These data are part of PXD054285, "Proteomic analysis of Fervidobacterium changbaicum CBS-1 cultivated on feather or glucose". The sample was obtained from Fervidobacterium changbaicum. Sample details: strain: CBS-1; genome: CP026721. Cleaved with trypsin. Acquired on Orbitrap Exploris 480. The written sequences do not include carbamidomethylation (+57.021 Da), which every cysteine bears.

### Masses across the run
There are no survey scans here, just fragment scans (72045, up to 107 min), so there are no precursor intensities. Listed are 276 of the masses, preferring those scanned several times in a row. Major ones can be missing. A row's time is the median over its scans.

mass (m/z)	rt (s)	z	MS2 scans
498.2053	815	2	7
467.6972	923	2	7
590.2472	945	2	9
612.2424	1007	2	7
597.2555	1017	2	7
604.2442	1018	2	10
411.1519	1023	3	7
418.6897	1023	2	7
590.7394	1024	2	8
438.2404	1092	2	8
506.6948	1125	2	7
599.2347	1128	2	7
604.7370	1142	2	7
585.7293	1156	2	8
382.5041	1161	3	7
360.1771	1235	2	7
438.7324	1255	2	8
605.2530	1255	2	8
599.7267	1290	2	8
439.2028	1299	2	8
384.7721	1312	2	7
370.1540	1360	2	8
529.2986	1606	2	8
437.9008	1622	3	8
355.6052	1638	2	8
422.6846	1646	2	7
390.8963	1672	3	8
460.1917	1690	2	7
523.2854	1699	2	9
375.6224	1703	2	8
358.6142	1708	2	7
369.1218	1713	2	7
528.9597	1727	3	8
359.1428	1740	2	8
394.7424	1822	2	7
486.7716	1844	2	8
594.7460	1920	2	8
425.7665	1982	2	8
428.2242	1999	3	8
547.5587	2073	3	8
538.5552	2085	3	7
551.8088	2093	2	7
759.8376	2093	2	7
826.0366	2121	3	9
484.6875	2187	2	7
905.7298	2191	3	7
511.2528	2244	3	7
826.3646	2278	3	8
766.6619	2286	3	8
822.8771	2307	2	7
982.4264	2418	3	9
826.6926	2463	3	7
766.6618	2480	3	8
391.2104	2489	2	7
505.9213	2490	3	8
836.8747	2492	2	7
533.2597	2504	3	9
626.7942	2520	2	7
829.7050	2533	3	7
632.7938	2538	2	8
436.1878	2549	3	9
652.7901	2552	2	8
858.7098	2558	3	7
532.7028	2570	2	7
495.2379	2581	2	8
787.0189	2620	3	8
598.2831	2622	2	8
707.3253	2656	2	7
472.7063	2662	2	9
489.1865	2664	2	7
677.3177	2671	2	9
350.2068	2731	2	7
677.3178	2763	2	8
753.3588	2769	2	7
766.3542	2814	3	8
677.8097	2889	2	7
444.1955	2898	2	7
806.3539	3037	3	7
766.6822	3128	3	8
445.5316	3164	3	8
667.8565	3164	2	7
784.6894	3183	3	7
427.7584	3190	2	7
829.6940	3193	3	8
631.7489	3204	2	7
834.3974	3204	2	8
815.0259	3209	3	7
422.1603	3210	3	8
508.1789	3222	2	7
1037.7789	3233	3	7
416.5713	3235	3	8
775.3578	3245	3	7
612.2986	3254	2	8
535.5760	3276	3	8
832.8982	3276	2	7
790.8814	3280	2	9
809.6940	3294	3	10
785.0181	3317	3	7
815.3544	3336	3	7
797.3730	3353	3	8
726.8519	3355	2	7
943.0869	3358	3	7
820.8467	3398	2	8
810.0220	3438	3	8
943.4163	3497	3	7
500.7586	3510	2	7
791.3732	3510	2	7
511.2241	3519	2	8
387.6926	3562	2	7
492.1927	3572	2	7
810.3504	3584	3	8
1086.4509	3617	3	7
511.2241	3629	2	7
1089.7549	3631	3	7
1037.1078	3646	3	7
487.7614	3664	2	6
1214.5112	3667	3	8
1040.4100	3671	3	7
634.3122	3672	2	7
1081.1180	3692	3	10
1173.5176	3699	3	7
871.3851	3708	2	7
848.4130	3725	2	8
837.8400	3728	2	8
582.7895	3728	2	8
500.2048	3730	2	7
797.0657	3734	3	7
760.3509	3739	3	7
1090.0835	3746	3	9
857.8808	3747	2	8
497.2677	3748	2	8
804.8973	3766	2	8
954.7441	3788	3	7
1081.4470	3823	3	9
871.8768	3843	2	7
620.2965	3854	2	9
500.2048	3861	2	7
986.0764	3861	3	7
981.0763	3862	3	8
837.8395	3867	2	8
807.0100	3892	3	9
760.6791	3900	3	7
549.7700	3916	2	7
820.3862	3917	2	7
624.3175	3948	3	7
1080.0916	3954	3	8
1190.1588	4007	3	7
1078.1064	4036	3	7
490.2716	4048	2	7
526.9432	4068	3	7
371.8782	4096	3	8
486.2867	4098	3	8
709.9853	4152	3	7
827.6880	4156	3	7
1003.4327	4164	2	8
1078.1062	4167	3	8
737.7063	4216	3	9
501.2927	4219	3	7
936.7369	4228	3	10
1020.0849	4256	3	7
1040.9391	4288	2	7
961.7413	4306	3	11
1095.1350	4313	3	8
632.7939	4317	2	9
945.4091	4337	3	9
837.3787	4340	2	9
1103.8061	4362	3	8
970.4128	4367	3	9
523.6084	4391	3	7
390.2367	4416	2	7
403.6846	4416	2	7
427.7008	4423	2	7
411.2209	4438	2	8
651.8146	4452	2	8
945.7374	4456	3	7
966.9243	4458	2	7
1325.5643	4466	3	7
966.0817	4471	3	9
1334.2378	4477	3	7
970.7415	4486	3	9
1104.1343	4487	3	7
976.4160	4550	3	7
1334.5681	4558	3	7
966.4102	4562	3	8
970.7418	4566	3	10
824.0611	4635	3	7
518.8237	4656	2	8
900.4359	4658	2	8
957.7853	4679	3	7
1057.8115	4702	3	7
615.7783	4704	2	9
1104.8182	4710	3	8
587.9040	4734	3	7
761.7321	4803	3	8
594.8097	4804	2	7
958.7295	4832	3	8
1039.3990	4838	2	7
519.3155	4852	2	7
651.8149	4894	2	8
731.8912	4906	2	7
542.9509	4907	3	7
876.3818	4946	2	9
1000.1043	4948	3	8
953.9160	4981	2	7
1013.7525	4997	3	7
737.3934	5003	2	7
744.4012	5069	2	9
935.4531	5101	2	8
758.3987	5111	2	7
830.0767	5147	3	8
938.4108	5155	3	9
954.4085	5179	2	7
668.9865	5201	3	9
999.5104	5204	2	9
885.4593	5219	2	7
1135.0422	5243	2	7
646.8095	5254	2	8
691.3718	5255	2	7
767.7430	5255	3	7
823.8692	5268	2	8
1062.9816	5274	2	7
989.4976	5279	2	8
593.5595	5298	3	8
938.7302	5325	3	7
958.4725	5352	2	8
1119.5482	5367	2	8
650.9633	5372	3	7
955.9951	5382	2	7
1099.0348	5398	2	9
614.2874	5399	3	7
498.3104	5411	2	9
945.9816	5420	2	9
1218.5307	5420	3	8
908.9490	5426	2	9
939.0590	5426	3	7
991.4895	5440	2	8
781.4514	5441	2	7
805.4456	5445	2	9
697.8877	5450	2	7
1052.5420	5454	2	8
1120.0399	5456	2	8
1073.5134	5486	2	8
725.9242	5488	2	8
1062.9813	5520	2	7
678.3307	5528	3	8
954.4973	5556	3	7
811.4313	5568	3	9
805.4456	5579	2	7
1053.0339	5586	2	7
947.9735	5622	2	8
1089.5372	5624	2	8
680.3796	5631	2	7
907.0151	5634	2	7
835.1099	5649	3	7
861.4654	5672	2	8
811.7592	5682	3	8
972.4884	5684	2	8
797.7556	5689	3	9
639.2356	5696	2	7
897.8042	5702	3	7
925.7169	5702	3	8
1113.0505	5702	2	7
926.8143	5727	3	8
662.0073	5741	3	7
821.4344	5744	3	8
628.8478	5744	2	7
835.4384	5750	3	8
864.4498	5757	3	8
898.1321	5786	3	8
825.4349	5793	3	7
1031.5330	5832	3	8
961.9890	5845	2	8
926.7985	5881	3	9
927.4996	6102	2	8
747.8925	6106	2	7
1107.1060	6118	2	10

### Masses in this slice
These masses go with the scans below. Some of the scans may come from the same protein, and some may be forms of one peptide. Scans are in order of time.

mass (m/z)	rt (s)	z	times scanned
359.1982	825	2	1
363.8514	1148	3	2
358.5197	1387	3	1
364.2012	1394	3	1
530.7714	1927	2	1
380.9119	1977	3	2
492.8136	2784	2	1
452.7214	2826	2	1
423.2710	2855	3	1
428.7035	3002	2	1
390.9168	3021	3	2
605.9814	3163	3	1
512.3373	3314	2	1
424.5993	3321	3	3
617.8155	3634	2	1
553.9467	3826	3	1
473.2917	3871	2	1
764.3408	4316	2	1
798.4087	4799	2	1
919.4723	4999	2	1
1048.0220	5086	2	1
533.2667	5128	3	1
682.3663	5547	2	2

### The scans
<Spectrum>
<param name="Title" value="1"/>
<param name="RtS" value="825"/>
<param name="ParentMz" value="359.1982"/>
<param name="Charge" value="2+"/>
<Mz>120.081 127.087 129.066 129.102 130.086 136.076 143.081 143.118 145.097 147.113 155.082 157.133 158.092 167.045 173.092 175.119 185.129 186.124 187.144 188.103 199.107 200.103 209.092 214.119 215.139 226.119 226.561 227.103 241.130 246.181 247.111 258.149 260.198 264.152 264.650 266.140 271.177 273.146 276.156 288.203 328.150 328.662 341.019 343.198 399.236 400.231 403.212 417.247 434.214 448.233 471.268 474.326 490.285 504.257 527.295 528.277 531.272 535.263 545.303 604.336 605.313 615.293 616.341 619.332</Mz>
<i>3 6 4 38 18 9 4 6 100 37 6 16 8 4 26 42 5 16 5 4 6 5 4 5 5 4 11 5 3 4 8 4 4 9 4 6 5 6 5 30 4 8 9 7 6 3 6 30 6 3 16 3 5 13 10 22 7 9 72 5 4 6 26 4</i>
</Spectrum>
Annotated peaks: no assignments
First choice: unidentified

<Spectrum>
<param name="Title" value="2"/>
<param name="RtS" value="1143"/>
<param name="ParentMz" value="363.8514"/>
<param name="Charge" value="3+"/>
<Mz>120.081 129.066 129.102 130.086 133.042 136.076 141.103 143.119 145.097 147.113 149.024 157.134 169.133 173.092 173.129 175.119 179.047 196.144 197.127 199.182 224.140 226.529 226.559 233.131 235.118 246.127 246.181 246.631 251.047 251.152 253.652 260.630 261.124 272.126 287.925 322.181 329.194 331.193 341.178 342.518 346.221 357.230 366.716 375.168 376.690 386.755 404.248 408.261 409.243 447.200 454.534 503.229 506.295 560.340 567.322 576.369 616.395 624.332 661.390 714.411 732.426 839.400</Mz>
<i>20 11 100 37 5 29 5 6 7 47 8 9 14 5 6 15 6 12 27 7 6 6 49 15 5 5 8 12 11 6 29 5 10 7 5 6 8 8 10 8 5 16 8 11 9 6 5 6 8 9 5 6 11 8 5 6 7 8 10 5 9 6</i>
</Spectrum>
Annotated peaks: 147.113 y(1) +K, 246.181 y(2) +V, 409.243 y(3) +Y, 506.295 y(4) +P, 253.652 y(4)(2+), 322.181 y(5)(2+) +H, 261.124 b(2) +M[+15.9949]I, 129.102 y(1)-H2O, 130.086 y(1)-NH3, 197.127 b(2)-CH4SO, 233.131 a(2), 342.518 precursor-CH4SO(3+), 136.076 immonium Y
First choice: M[+15.9949]IGEHPYVK (near certain)
Source protein: AmmeMemoRadiSam system protein A (CBS1_07290, A0ABX5QSQ1)

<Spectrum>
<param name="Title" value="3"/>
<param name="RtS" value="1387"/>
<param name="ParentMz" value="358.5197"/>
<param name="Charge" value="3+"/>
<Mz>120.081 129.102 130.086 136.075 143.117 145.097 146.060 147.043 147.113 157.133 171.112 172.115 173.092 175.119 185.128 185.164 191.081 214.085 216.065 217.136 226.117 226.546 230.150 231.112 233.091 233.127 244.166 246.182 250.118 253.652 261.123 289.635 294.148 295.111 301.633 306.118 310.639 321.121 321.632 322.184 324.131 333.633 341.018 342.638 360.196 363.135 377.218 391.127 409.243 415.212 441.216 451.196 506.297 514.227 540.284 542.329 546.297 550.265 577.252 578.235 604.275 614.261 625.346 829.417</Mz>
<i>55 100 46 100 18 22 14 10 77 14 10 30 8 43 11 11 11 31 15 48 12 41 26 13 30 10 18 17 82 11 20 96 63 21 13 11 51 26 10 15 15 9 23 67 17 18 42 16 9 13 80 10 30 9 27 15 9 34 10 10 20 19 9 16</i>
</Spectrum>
Compared with scan 2, the neutral mass is about 16.00 Da lighter. The peaks in common include that scan's y(1), y(2), y(3), y(4), y(4)(2+) and y(5)(2+).
Annotated peaks: 147.113 y(1) +K, 246.182 y(2) +V, 409.243 y(3) +Y, 506.297 y(4) +P, 253.652 y(4)(2+), 322.184 y(5)(2+) +H, 829.417 y(7) +GE, 415.212 y(7)(2+), 129.102 y(1)-H2O, 130.086 y(1)-NH3, 217.136 a(2), 306.118 int GEH-H2O, 324.131 int GEH, 136.075 immonium Y
First choice: MIGEHPYVK (near certain)
Source protein: AmmeMemoRadiSam system protein A (CBS1_07290, A0ABX5QSQ1)

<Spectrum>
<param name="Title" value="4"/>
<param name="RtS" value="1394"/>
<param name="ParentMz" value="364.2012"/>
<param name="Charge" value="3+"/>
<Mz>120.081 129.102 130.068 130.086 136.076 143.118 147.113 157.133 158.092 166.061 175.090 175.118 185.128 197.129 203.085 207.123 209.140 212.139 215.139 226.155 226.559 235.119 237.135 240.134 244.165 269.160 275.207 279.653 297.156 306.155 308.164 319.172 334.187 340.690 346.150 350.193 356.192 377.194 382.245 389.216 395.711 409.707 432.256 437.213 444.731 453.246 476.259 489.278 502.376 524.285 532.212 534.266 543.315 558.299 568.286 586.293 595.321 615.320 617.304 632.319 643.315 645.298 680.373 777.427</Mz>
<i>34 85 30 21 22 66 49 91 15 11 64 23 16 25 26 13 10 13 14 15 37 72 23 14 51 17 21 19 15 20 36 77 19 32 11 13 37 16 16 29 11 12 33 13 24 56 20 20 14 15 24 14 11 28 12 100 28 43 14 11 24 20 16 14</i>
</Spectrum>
Annotated peaks: 147.113 y(1) +K, 244.165 y(2) +P, 543.315 y(5) +EGL, 680.373 y(6) +H, 340.690 y(6)(2+), 777.427 y(7) +P, 389.216 y(7)(2+), 185.128 b(2) +AI, 129.102 y(1)-H2O, 130.086 y(1)-NH3, 226.155 y(2)-H2O, 444.731 y(8)-H2O(2+), 157.133 a(2)
First choice: AIEPHEGLPK (near certain)
Source protein: AmmeMemoRadiSam system protein A (CBS1_07290, A0ABX5QSQ1)

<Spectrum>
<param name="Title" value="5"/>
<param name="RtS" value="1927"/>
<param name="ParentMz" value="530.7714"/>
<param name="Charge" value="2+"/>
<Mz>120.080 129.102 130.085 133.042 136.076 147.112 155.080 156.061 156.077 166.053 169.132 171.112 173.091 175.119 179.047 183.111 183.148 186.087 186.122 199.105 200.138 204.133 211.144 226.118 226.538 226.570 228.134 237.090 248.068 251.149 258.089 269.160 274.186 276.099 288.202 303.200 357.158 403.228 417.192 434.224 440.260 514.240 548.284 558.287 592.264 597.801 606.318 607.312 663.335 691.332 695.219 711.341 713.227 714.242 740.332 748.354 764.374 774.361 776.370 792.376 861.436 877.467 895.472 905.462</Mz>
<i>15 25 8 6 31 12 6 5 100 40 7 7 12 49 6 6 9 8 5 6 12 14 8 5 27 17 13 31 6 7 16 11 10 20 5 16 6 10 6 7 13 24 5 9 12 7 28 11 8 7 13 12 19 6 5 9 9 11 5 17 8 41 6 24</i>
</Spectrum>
Annotated peaks: 156.077 y(1) +H, 269.160 y(2) +L, 776.370 y(6), 592.264 b(5), 691.332 b(6) +V, 792.376 b(7) +T, 905.462 b(8) +L, 251.149 y(2)-H2O, 774.361 b(7)-H2O, 663.335 a(6), 877.467 a(8), 120.080 immonium F, 133.042 immonium C(cam)
First choice: RAGCFVTLH (near certain)
Source protein: AmmeMemoRadiSam system protein A (CBS1_07290, A0ABX5QSQ1)

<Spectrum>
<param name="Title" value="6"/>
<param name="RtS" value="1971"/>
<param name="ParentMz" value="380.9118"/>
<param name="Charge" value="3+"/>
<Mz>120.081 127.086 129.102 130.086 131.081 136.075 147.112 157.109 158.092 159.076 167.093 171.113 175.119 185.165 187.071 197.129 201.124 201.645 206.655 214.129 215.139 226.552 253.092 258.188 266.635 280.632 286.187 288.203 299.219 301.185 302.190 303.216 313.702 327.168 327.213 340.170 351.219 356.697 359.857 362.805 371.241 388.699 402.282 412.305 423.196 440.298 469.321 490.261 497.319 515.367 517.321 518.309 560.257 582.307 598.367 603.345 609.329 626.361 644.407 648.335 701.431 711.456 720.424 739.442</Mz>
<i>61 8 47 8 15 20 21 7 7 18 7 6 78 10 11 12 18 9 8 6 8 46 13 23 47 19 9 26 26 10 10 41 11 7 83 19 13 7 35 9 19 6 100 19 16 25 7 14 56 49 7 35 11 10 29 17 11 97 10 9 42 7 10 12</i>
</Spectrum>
Annotated peaks: 175.119 y(1) +R, 303.216 y(2) +K, 402.282 y(3) +V, 201.645 y(3)(2+), 515.367 y(4) +I, 258.188 y(4)(2+), 644.407 y(5) +E, 701.431 y(6) +G, 351.219 y(6)(2+), 214.129 b(2) +RG, 327.213 b(3) +L, 440.298 b(4) +I, 497.319 b(5) +G, 626.361 b(6) +E, 739.442 b(7) +I, 157.109 y(1)-H2O, 158.092 y(1)-NH3, 286.187 y(2)-NH3, 313.702 y(5)-H2O(2+), 609.329 b(6)-NH3, 299.219 a(3), 412.305 a(4), 469.321 a(5), 598.367 a(6), 159.076 int GE-CO, 171.113 int GL, 187.071 int GE
First choice: RGLIGEIVKR (near certain)
Source protein: Nucleoside diphosphate kinase (ndk, A0ABX5QQT4)

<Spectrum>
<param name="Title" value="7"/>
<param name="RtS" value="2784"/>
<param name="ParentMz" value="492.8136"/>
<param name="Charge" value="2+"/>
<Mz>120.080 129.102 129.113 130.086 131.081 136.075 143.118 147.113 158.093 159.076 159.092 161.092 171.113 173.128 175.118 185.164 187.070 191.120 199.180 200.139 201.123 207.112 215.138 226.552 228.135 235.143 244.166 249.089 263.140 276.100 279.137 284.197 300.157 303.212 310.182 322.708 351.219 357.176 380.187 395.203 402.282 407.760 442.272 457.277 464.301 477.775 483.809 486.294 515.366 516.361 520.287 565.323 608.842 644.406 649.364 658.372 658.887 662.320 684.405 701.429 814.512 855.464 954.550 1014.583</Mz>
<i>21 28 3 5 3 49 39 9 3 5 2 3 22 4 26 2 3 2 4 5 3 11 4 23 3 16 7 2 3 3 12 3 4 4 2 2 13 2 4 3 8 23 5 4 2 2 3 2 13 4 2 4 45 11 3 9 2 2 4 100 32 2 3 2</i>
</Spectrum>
Relative to scan 6, the neutral mass is about 156.10 Da lighter. Recurring here: scan 6's y(1), y(2), y(3), y(4), y(5), y(6) and y(6)(2+). Moved by the same mass: that scan's b(3) to 171.113 (b(2) here), b(4) to 284.197 (b(3) here).
Annotated peaks: 175.118 y(1) +R, 303.212 y(2) +K, 402.282 y(3) +V, 515.366 y(4) +I, 644.406 y(5) +E, 322.708 y(5)(2+), 701.429 y(6) +G, 351.219 y(6)(2+), 814.512 y(7) +I, 407.760 y(7)(2+), 464.301 y(8)(2+) +L, 171.113 b(2) +GL, 284.197 b(3) +I, 158.093 y(1)-NH3, 684.405 y(6)-NH3, 143.118 a(2), 483.809 precursor-H2O(2+), 159.076 int GE-CO, 187.070 int GE, 300.157 int IGE, 129.113 immonium R
First choice: GLIGEIVKR (near certain)
Source protein: Nucleoside diphosphate kinase (ndk, A0ABX5QQT4)

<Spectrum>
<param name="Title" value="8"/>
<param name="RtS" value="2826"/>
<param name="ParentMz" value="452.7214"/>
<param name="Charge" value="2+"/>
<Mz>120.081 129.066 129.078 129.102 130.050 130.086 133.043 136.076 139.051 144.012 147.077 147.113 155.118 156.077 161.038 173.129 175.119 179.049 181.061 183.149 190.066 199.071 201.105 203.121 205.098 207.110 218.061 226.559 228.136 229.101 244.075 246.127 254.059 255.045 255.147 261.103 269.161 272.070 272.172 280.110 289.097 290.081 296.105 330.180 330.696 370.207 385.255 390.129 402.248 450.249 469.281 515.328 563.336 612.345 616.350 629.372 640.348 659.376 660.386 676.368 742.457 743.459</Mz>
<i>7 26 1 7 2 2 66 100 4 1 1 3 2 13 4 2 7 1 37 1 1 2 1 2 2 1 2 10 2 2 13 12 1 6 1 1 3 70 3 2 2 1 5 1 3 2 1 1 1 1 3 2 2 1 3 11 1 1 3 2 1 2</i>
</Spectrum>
Annotated peaks: 156.077 y(1) +H, 269.161 y(2) +L, 370.207 y(3) +T, 469.281 y(4) +V, 616.350 y(5) +F, 129.066 b(2) +AG, 289.097 b(3) +C, 261.103 a(3), 120.081 immonium F, 133.043 immonium C(cam)
First choice: AGCFVTLH (very likely)
Source protein: AmmeMemoRadiSam system protein A (CBS1_07290, A0ABX5QSQ1)

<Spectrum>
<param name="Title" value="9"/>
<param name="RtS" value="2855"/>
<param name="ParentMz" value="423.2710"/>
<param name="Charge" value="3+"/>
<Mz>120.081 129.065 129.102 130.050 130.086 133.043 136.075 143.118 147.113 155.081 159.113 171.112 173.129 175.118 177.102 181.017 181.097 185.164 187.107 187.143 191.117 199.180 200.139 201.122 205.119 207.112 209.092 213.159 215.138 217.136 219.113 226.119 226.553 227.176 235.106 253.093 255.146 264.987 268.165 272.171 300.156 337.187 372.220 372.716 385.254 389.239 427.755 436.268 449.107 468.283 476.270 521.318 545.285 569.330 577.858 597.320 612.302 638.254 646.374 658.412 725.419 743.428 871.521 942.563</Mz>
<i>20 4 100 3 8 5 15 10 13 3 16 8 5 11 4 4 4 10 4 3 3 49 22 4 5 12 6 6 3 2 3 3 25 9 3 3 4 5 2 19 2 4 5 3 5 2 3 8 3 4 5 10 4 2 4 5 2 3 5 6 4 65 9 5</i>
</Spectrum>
Annotated peaks: 147.113 y(1) +K, 389.239 y(3) +LE, 476.270 y(4) +S, 646.374 y(6) +GI, 743.428 y(7) +P, 372.220 y(7)(2+), 871.521 y(8) +K, 436.268 y(8)(2+), 942.563 y(9) +A, 521.318 y(10)(2+) +V, 577.858 y(11)(2+) +I, 227.176 b(2) +LI, 129.102 y(1)-H2O, 130.086 y(1)-NH3, 725.419 y(7)-H2O, 427.755 y(8)-NH3(2+), 199.180 a(2), 268.165 int PGI, 468.283 int PGISL, 597.320 int PGISLE
First choice: LIVAKPGISLEK (near certain)
Source protein: Inosine-5'-monophosphate dehydrogenase (guaB, A0ABX5QQ73)

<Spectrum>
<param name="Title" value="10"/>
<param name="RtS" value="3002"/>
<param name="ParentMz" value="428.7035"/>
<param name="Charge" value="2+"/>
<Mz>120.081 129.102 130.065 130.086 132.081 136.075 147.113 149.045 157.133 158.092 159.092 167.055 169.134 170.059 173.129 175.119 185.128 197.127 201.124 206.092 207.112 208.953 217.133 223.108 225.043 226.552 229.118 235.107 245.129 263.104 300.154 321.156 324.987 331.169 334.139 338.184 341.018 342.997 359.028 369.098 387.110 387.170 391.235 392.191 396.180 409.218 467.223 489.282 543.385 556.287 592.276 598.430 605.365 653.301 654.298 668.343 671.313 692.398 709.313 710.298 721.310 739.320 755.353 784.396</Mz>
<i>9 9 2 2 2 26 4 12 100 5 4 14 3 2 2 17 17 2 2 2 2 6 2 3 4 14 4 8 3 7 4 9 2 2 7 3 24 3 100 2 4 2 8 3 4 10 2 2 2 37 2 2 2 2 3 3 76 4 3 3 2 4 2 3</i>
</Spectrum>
Annotated peaks: no assignments
First choice: no confident match

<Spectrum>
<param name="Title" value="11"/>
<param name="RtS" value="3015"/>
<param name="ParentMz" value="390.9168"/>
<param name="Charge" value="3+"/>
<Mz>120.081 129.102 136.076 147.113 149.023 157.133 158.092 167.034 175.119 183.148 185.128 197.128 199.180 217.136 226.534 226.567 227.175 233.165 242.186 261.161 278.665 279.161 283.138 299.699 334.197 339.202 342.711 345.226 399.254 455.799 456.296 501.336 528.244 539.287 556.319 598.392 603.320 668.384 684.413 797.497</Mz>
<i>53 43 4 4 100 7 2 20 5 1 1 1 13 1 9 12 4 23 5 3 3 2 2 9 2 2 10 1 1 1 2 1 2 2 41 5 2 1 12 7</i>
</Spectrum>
Annotated peaks: 175.119 y(1) +R, 345.226 y(3) +AV, 556.319 y(5) +PN, 278.665 y(5)(2+), 684.413 y(6) +K, 342.711 y(6)(2+), 797.497 y(7) +L, 399.254 y(7)(2+), 455.799 y(8)(2+) +I, 261.161 b(2) +FI, 158.092 y(1)-NH3, 539.287 y(5)-NH3, 334.197 y(6)-NH3(2+), 598.392 b(5)-NH3, 299.699 b(5)-NH3(2+), 233.165 a(2), 199.180 int II-CO, 227.175 int II, 242.186 int LK, 283.138 int PNA, 120.081 immonium F
First choice: FIILKPNAVR (near certain)
Source protein: Nucleoside diphosphate kinase (ndk, A0ABX5QQT4)

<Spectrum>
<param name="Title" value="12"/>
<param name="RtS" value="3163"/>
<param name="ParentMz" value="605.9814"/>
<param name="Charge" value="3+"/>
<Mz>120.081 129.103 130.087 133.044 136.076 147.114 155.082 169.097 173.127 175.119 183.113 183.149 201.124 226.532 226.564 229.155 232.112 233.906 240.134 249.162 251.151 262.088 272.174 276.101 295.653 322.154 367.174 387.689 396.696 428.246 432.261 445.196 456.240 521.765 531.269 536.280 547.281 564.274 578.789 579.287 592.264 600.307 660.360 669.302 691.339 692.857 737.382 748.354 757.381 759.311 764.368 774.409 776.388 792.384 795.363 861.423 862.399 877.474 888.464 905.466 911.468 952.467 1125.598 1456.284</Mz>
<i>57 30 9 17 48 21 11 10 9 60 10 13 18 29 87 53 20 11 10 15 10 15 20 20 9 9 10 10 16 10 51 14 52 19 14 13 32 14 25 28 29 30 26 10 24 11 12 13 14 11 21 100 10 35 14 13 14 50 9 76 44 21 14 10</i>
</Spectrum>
Against scan 5, this peptide measures about 755.39 Da heavier. Shared peaks include that scan's b(5), b(6), b(7) and b(8). Shifted by that mass: scan 5's y(1) to 911.468 (y(8) here).
Annotated peaks: 175.119 y(1) +R, 432.261 y(4) +GSL, 547.281 y(5) +D, 660.360 y(6) +L, 774.409 y(7) +N, 911.468 y(8) +H, 456.240 y(8)(2+), 1125.598 y(10) +TL, 445.196 b(4), 592.264 b(5) +F, 691.339 b(6) +V, 792.384 b(7) +T, 396.696 b(7)(2+), 905.466 b(8) +L, 521.765 b(9)(2+) +H, 578.789 b(10)(2+) +N, 757.381 y(7)-NH3, 387.689 b(7)-H2O(2+), 564.274 a(5), 877.474 a(8), 600.307 precursor-NH3(3+), 173.127 int VT-CO, 183.113 int VT-H2O, 201.124 int VT, 251.151 int LH, 120.081 immonium F, 133.044 immonium C(cam), 579.287 b(10)(2+) isotope
First choice: RAGCFVTLHNLDGSLR (near certain)
Source protein: AmmeMemoRadiSam system protein A (CBS1_07290, A0ABX5QSQ1)

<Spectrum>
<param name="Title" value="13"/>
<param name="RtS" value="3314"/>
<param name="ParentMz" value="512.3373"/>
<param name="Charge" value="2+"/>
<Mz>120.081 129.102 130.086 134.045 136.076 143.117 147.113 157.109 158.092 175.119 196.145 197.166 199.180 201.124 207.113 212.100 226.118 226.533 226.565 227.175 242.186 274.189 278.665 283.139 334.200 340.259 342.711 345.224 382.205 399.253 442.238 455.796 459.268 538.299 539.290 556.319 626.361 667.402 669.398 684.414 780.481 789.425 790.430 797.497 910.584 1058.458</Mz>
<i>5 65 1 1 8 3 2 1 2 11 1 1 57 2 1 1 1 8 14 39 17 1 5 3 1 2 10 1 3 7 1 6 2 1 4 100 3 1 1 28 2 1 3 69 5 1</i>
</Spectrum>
Relative to scan 11, the neutral mass is about 147.07 Da lighter. Recurring here: that scan's y(3), y(5), y(5)(2+), y(6), y(6)(2+), y(7), y(7)(2+) and y(8)(2+).
Annotated peaks: 175.119 y(1) +R, 274.189 y(2) +V, 345.224 y(3) +A, 459.268 y(4) +N, 556.319 y(5) +P, 278.665 y(5)(2+), 684.414 y(6) +K, 342.711 y(6)(2+), 797.497 y(7) +L, 399.253 y(7)(2+), 910.584 y(8) +I, 455.796 y(8)(2+), 227.175 b(2) +II, 340.259 b(3) +L, 157.109 y(1)-H2O, 158.092 y(1)-NH3, 442.238 y(4)-NH3, 539.290 y(5)-NH3, 334.200 y(6)-NH3(2+), 199.180 a(2), 242.186 int LK, 283.139 int PNA
First choice: IILKPNAVR (near certain)
Source protein: Nucleoside diphosphate kinase (ndk, A0ABX5QQT4)

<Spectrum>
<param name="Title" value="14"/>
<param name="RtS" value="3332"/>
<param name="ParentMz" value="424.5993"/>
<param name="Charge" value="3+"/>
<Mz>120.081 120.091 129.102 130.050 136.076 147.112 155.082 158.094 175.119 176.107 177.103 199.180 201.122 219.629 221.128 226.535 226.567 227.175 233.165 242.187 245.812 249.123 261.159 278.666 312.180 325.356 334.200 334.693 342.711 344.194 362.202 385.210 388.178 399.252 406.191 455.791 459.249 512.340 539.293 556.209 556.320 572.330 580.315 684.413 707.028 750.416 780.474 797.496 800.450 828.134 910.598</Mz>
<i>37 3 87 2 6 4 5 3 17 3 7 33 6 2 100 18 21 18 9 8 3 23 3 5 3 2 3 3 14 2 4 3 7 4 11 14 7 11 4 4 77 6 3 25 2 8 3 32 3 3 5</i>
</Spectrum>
Against scan 11, this peptide measures about 101.05 Da heavier. Recurring here: that scan's y(1), y(5), y(5)(2+), y(6), y(6)(2+), y(7), y(7)(2+) and y(8)(2+). Moved by the same mass: that scan's b(2) to 362.202 (b(3) here).
Annotated peaks: 175.119 y(1) +R, 556.320 y(5), 278.666 y(5)(2+), 684.413 y(6) +K, 342.711 y(6)(2+), 797.496 y(7) +L, 399.252 y(7)(2+), 910.598 y(8) +I, 455.791 y(8)(2+), 512.340 y(9)(2+) +I, 249.123 b(2) +TF, 362.202 b(3) +I, 158.094 y(1)-NH3, 539.293 y(5)-NH3, 334.200 y(6)-NH3(2+), 780.474 y(7)-NH3, 344.194 b(3)-H2O, 221.128 a(2), 199.180 int II-CO, 227.175 int II, 233.165 int FI-CO, 242.187 int LK, 261.159 int FI, 120.081 immonium F
First choice: TFIILKPNAVR (near certain)
Source protein: Nucleoside diphosphate kinase (ndk, A0ABX5QQT4)

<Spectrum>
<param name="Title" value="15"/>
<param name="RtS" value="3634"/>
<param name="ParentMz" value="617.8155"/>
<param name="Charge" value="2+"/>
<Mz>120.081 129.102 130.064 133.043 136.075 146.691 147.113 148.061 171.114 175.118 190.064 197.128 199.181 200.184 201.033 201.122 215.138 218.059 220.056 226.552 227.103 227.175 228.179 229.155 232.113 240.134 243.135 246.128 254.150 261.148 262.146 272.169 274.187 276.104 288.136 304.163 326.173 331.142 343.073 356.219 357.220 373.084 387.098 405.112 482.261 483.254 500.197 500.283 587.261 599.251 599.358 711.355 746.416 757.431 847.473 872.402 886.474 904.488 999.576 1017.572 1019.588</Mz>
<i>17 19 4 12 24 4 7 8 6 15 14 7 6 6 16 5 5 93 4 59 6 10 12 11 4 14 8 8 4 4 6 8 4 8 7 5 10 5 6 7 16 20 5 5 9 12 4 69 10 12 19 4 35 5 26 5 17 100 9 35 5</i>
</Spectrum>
Annotated peaks: 148.061 y(1) +E, 304.163 y(2) +R, 500.283 y(4) +PV, 599.358 y(5) +V, 746.416 y(6) +F, 847.473 y(7) +T, 904.488 y(8) +G, 1017.572 y(9) +I, 218.059 b(2) +GC, 331.142 b(3) +I, 483.254 y(4)-NH3, 886.474 y(8)-H2O, 999.576 y(9)-H2O, 190.064 a(2), 171.114 int IG, 197.128 int VP, 120.081 immonium F, 133.043 immonium C(cam)
First choice: GCIGTFVPVRE (near certain)
Source protein: AmmeMemoRadiSam system protein A (CBS1_07290, A0ABX5QSQ1)

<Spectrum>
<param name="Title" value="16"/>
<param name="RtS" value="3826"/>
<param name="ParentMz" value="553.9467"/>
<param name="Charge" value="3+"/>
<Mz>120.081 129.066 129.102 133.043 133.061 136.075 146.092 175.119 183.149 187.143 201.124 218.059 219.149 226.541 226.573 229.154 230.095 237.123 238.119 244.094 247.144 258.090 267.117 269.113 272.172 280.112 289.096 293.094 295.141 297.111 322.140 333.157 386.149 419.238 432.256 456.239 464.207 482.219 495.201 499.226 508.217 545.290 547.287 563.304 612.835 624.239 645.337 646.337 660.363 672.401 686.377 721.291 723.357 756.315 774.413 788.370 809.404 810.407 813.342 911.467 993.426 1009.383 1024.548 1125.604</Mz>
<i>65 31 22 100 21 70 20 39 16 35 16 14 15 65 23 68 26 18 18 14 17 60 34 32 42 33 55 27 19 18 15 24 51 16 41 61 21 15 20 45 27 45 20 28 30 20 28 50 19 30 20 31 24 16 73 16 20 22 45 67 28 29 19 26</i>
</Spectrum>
Against scan 12, this peptide measures about 156.10 Da lighter. Recurring here: that scan's y(1), y(4), y(5), y(6), y(7), y(8), y(8)(2+) and y(10). Moved by the same mass: that scan's b(4) to 289.096 (b(3) here).
Annotated peaks: 175.119 y(1) +R, 432.256 y(4) +GSL, 547.287 y(5) +D, 660.363 y(6) +L, 774.413 y(7) +N, 911.467 y(8) +H, 456.239 y(8)(2+), 1024.548 y(9) +L, 1125.604 y(10) +T, 563.304 y(10)(2+), 612.835 y(11)(2+) +V, 686.377 y(12)(2+) +F, 129.066 b(2) +AG, 289.096 b(3) +C, 120.081 immonium F, 133.043 immonium C(cam)
First choice: AGCFVTLHNLDGSLR (near certain)
Source protein: AmmeMemoRadiSam system protein A (CBS1_07290, A0ABX5QSQ1)

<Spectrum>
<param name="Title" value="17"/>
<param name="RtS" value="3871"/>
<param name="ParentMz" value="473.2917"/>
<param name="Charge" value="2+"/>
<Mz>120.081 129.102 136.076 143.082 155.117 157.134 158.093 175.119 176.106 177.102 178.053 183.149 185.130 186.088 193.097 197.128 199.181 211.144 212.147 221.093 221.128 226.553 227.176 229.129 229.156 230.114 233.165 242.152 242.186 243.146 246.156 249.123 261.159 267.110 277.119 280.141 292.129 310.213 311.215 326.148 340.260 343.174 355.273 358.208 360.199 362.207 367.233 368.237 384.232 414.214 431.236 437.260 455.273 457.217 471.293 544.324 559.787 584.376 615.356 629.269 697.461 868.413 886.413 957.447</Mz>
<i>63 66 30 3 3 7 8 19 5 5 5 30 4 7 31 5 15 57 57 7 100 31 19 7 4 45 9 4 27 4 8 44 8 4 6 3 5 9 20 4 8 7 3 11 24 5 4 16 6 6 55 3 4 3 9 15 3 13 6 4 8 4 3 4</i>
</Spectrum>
Against scan 14, the neutral mass is about 326.21 Da lighter. Recurring here: that scan's b(2) and b(3). Moved by the same mass: scan 14's y(5) to 230.114 (y(2) here), y(6) to 358.208 (y(3) here), y(7) to 471.293 (y(4) here).
Annotated peaks: 230.114 y(2) +PN, 358.208 y(3) +K, 471.293 y(4) +L, 584.376 y(5) +I, 697.461 y(6) +I, 249.123 b(2) +TF, 362.207 b(3) +I, 221.128 a(2), 340.260 int IIL, 355.273 int ILK, 120.081 immonium F
First choice: TFIILKPN (near certain)
Source protein: Nucleoside diphosphate kinase (ndk, A0ABX5QQT4)

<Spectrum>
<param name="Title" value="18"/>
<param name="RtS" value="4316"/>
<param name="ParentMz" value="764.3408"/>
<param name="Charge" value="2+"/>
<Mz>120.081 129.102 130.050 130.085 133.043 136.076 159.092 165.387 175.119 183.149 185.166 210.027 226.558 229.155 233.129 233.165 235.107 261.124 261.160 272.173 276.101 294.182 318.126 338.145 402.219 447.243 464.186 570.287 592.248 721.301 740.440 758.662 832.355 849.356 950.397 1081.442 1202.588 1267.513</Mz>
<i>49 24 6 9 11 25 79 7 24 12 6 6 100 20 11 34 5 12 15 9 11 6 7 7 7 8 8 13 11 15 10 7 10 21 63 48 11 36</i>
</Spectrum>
Annotated peaks: 175.119 y(1) +R, 464.186 y(3) +CE, 592.248 y(4) +Q, 721.301 y(5) +E, 849.356 y(6) +Q, 950.397 y(7) +T, 1081.442 y(8) +M, 1267.513 y(9) +W, 261.160 b(2) +FL, 447.243 b(3) +W, 233.165 a(2), 318.126 int WM, 120.081 immonium F, 133.043 immonium C(cam), 159.092 immonium W
First choice: FLWMTQEQCER (near certain)
Source protein: Nucleoside diphosphate kinase (ndk, A0ABX5QQT4)

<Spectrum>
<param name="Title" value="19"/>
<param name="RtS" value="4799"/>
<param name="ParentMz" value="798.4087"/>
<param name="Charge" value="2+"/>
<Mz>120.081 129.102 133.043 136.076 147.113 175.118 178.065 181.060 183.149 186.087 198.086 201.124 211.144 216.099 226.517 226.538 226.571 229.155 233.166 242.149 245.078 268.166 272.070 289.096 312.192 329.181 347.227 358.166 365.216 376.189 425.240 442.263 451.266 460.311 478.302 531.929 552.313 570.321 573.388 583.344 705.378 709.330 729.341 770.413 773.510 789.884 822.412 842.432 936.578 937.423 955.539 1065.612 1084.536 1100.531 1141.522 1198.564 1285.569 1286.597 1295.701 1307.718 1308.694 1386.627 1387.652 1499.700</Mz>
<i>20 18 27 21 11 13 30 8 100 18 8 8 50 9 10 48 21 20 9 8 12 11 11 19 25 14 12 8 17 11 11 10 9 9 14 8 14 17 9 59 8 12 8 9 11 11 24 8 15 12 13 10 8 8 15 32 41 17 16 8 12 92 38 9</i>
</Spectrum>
Annotated peaks: 147.113 y(1) +K, 347.227 y(3) +SI, 460.311 y(4) +L, 573.388 y(5) +L, 773.510 y(7) +SL, 936.578 y(8) +Y, 1065.612 y(9) +E, 1307.718 y(11) +NQ, 289.096 b(2) +CQ, 129.102 y(1)-H2O, 272.070 b(2)-NH3, 133.043 a(1), 789.884 precursor-NH3(2+), 136.076 immonium Y
First choice: CQNQEYSLLLSIK (very likely)
Source protein: Keratin, type I cytoskeletal 9 (KRT9, P35527, Homo sapiens) (or a close relative), a common contaminant

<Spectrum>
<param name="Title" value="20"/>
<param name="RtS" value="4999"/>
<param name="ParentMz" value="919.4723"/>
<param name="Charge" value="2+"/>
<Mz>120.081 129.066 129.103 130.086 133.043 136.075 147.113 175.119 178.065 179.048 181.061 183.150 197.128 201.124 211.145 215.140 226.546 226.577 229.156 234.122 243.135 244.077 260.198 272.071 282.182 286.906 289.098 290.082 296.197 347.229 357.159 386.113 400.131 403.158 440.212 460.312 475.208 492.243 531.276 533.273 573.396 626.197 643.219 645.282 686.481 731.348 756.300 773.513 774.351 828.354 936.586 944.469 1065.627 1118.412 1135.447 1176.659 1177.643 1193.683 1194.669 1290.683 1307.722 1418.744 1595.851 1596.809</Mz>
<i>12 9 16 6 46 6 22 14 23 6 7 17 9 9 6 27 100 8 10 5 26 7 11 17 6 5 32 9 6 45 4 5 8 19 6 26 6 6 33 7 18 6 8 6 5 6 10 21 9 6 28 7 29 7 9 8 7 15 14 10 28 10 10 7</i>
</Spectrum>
Compared with scan 19, the neutral mass is about 242.13 Da heavier. The peaks in common include scan 19's y(1), y(3), y(4), y(5), y(7), y(8), y(9) and y(11).
Annotated peaks: 147.113 y(1) +K, 260.198 y(2) +I, 347.229 y(3) +S, 460.312 y(4) +L, 573.396 y(5) +L, 686.481 y(6) +L, 773.513 y(7) +S, 936.586 y(8) +Y, 1065.627 y(9) +E, 1193.683 y(10) +Q, 1307.722 y(11) +N, 243.135 b(2) +IE, 403.158 b(3) +C, 129.103 y(1)-H2O, 130.086 y(1)-NH3, 1176.659 y(10)-NH3, 1290.683 y(11)-NH3, 1418.744 y(12)-NH3, 756.300 b(6)-NH3, 1135.447 b(9)-NH3, 215.140 a(2), 201.124 int SL, 272.071 int EC-H2O, 289.098 int CQ, 290.082 int EC, 133.043 immonium C(cam), 136.075 immonium Y
First choice: IECQNQEYSLLLSIK (near certain)
Source protein: Keratin, type I cytoskeletal 9 (KRT9, P35527, Homo sapiens) (or a close relative), a common contaminant

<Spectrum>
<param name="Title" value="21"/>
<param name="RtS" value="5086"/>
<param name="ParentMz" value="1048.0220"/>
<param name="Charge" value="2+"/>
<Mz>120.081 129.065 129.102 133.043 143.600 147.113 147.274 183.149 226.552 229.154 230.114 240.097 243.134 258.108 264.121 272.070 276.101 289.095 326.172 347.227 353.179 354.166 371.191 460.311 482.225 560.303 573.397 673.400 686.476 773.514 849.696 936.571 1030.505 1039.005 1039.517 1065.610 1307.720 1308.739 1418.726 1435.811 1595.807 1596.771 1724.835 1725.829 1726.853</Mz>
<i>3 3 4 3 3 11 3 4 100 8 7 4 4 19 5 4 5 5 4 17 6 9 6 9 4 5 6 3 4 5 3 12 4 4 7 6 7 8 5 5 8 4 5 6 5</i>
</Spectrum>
Relative to scan 20, this peptide measures about 257.10 Da heavier. Shared peaks include that scan's y(3), y(4), y(5), y(6), y(7), y(8), y(9) and y(11).
Annotated peaks: 147.113 y(1) +K, 347.227 y(3) +SI, 460.311 y(4) +L, 573.397 y(5) +L, 686.476 y(6) +L, 773.514 y(7) +S, 936.571 y(8) +Y, 1065.610 y(9) +E, 1307.720 y(11) +NQ, 1595.807 y(13) +CQ, 1724.835 y(14) +E, 258.108 b(2) +QE, 371.191 b(3) +I, 129.102 y(1)-H2O, 1418.726 y(12)-NH3, 240.097 b(2)-H2O, 353.179 b(3)-H2O, 354.166 b(3)-NH3, 482.225 b(4)-H2O, 230.114 a(2), 1039.005 precursor-H2O(2+), 1039.517 precursor-NH3(2+), 243.134 int EI, 289.095 int CQ, 133.043 immonium C(cam), 1725.829 y(14) isotope
First choice: QEIECQNQEYSLLLSIK (near certain)
Source protein: Keratin, type I cytoskeletal 9 (KRT9, P35527, Homo sapiens) (or a close relative), a common contaminant

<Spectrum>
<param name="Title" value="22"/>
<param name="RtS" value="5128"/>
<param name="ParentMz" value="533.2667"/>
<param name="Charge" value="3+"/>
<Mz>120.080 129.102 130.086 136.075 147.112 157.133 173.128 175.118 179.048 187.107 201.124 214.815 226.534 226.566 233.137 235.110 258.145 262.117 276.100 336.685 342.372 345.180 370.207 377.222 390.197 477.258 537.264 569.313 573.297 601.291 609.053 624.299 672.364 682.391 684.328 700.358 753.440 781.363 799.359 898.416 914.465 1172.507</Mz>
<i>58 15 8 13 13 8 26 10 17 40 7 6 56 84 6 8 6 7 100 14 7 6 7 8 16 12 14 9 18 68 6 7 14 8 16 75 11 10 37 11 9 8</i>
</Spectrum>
Annotated peaks: 147.112 y(1) +K, 390.197 y(3) +NE, 537.264 y(4) +F, 684.328 y(5) +F, 799.359 y(6) +D, 898.416 y(7) +V, 201.124 b(2) +SL, 601.291 b(5) +RDE, 700.358 b(6) +V, 914.465 b(8) +VD, 129.102 y(1)-H2O, 130.086 y(1)-NH3, 258.145 y(2)-H2O, 173.128 a(2), 573.297 a(5), 672.364 a(6), 262.117 int FN, 120.080 immonium F
First choice: SLRDEVVDFFNEK (near certain)
Source protein: Ribosomal silencing factor RsfS (rsfS, A0ABX5QTX9)

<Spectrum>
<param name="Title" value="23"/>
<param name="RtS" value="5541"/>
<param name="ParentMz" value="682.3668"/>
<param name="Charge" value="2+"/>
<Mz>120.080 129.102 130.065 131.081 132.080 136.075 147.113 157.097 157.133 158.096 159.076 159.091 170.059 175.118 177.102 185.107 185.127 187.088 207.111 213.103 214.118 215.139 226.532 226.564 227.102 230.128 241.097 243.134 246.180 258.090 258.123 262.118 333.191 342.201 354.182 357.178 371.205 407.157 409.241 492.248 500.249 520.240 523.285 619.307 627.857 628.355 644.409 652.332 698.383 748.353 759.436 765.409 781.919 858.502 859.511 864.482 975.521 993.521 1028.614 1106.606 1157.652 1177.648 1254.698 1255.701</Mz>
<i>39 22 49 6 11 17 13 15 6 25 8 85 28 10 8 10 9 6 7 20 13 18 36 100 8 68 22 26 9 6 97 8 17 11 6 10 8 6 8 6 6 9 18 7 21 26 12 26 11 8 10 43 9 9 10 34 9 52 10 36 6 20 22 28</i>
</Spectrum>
Annotated peaks: 147.113 y(1) +K, 246.180 y(2) +V, 409.241 y(3) +Y, 523.285 y(4) +N, 652.332 y(5) +E, 765.409 y(6) +I, 864.482 y(7) +V, 993.521 y(8) +E, 1106.606 y(9) +I, 1177.648 y(10) +A, 258.123 b(2) +WA, 371.205 b(3) +I, 500.249 b(4) +E, 129.102 y(1)-H2O, 975.521 y(8)-H2O, 230.128 a(2), 157.133 int AI-CO, 185.127 int AI, 215.139 int IE-CO, 243.134 int IE, 342.201 int IEV, 357.178 int IEN, 407.157 int ENY, 520.240 int IENY, 136.075 immonium Y, 159.091 immonium W
First choice: WAIEVIENYVK (near certain)
Source protein: AmmeMemoRadiSam system protein A (CBS1_07290, A0ABX5QSQ1)

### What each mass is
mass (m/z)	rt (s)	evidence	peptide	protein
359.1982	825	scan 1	unassigned	-
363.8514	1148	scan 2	M[+15.9949]IGEHPYVK	AmmeMemoRadiSam system protein A (A0ABX5QSQ1)
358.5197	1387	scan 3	MIGEHPYVK	AmmeMemoRadiSam system protein A (A0ABX5QSQ1)
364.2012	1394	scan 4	AIEPHEGLPK	AmmeMemoRadiSam system protein A (A0ABX5QSQ1)
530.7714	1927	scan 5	RAGCFVTLH	AmmeMemoRadiSam system protein A (A0ABX5QSQ1)
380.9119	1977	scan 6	RGLIGEIVKR	ndk
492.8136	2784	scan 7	GLIGEIVKR	ndk
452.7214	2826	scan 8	AGCFVTLH	AmmeMemoRadiSam system protein A (A0ABX5QSQ1)
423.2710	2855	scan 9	LIVAKPGISLEK	guaB
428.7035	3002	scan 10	unassigned	-
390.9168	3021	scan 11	FIILKPNAVR	ndk
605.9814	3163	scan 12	RAGCFVTLHNLDGSLR	AmmeMemoRadiSam system protein A (A0ABX5QSQ1)
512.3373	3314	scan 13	IILKPNAVR	ndk
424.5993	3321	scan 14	TFIILKPNAVR	ndk
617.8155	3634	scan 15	GCIGTFVPVRE	AmmeMemoRadiSam system protein A (A0ABX5QSQ1)
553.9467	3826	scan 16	AGCFVTLHNLDGSLR	AmmeMemoRadiSam system protein A (A0ABX5QSQ1)
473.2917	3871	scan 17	TFIILKPN	ndk
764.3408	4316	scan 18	FLWMTQEQCER	ndk
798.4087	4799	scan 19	CQNQEYSLLLSIK	KRT9 of Homo sapiens (or a close relative), a contaminant
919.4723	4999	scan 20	IECQNQEYSLLLSIK	KRT9 of Homo sapiens (or a close relative), a contaminant
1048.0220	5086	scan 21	QEIECQNQEYSLLLSIK	KRT9 of Homo sapiens (or a close relative), a contaminant
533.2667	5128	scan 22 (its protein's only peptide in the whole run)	SLRDEVVDFFNEK	rsfS (rests on one peptide)
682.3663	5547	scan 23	WAIEVIENYVK	AmmeMemoRadiSam system protein A (A0ABX5QSQ1)

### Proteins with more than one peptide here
- Scans 2, 3, 4, 5, 8, 12, 15, 16 and 23: 8 peptides of AmmeMemoRadiSam system protein A (CBS1_07290, A0ABX5QSQ1). These scans cover residues 1-20, 24-33 and 39-65 of its 172 residues.
- Scans 6, 7, 11, 13, 14, 17 and 18: 7 peptides of Nucleoside diphosphate kinase (ndk, A0ABX5QQT4). These scans cover residues 4-24 and 37-47 of its 147 residues.
- Scans 19, 20 and 21: 3 peptides of Keratin, type I cytoskeletal 9 (KRT9, P35527, Homo sapiens), a common contaminant. These scans cover residues 428-444 of its 623 residues.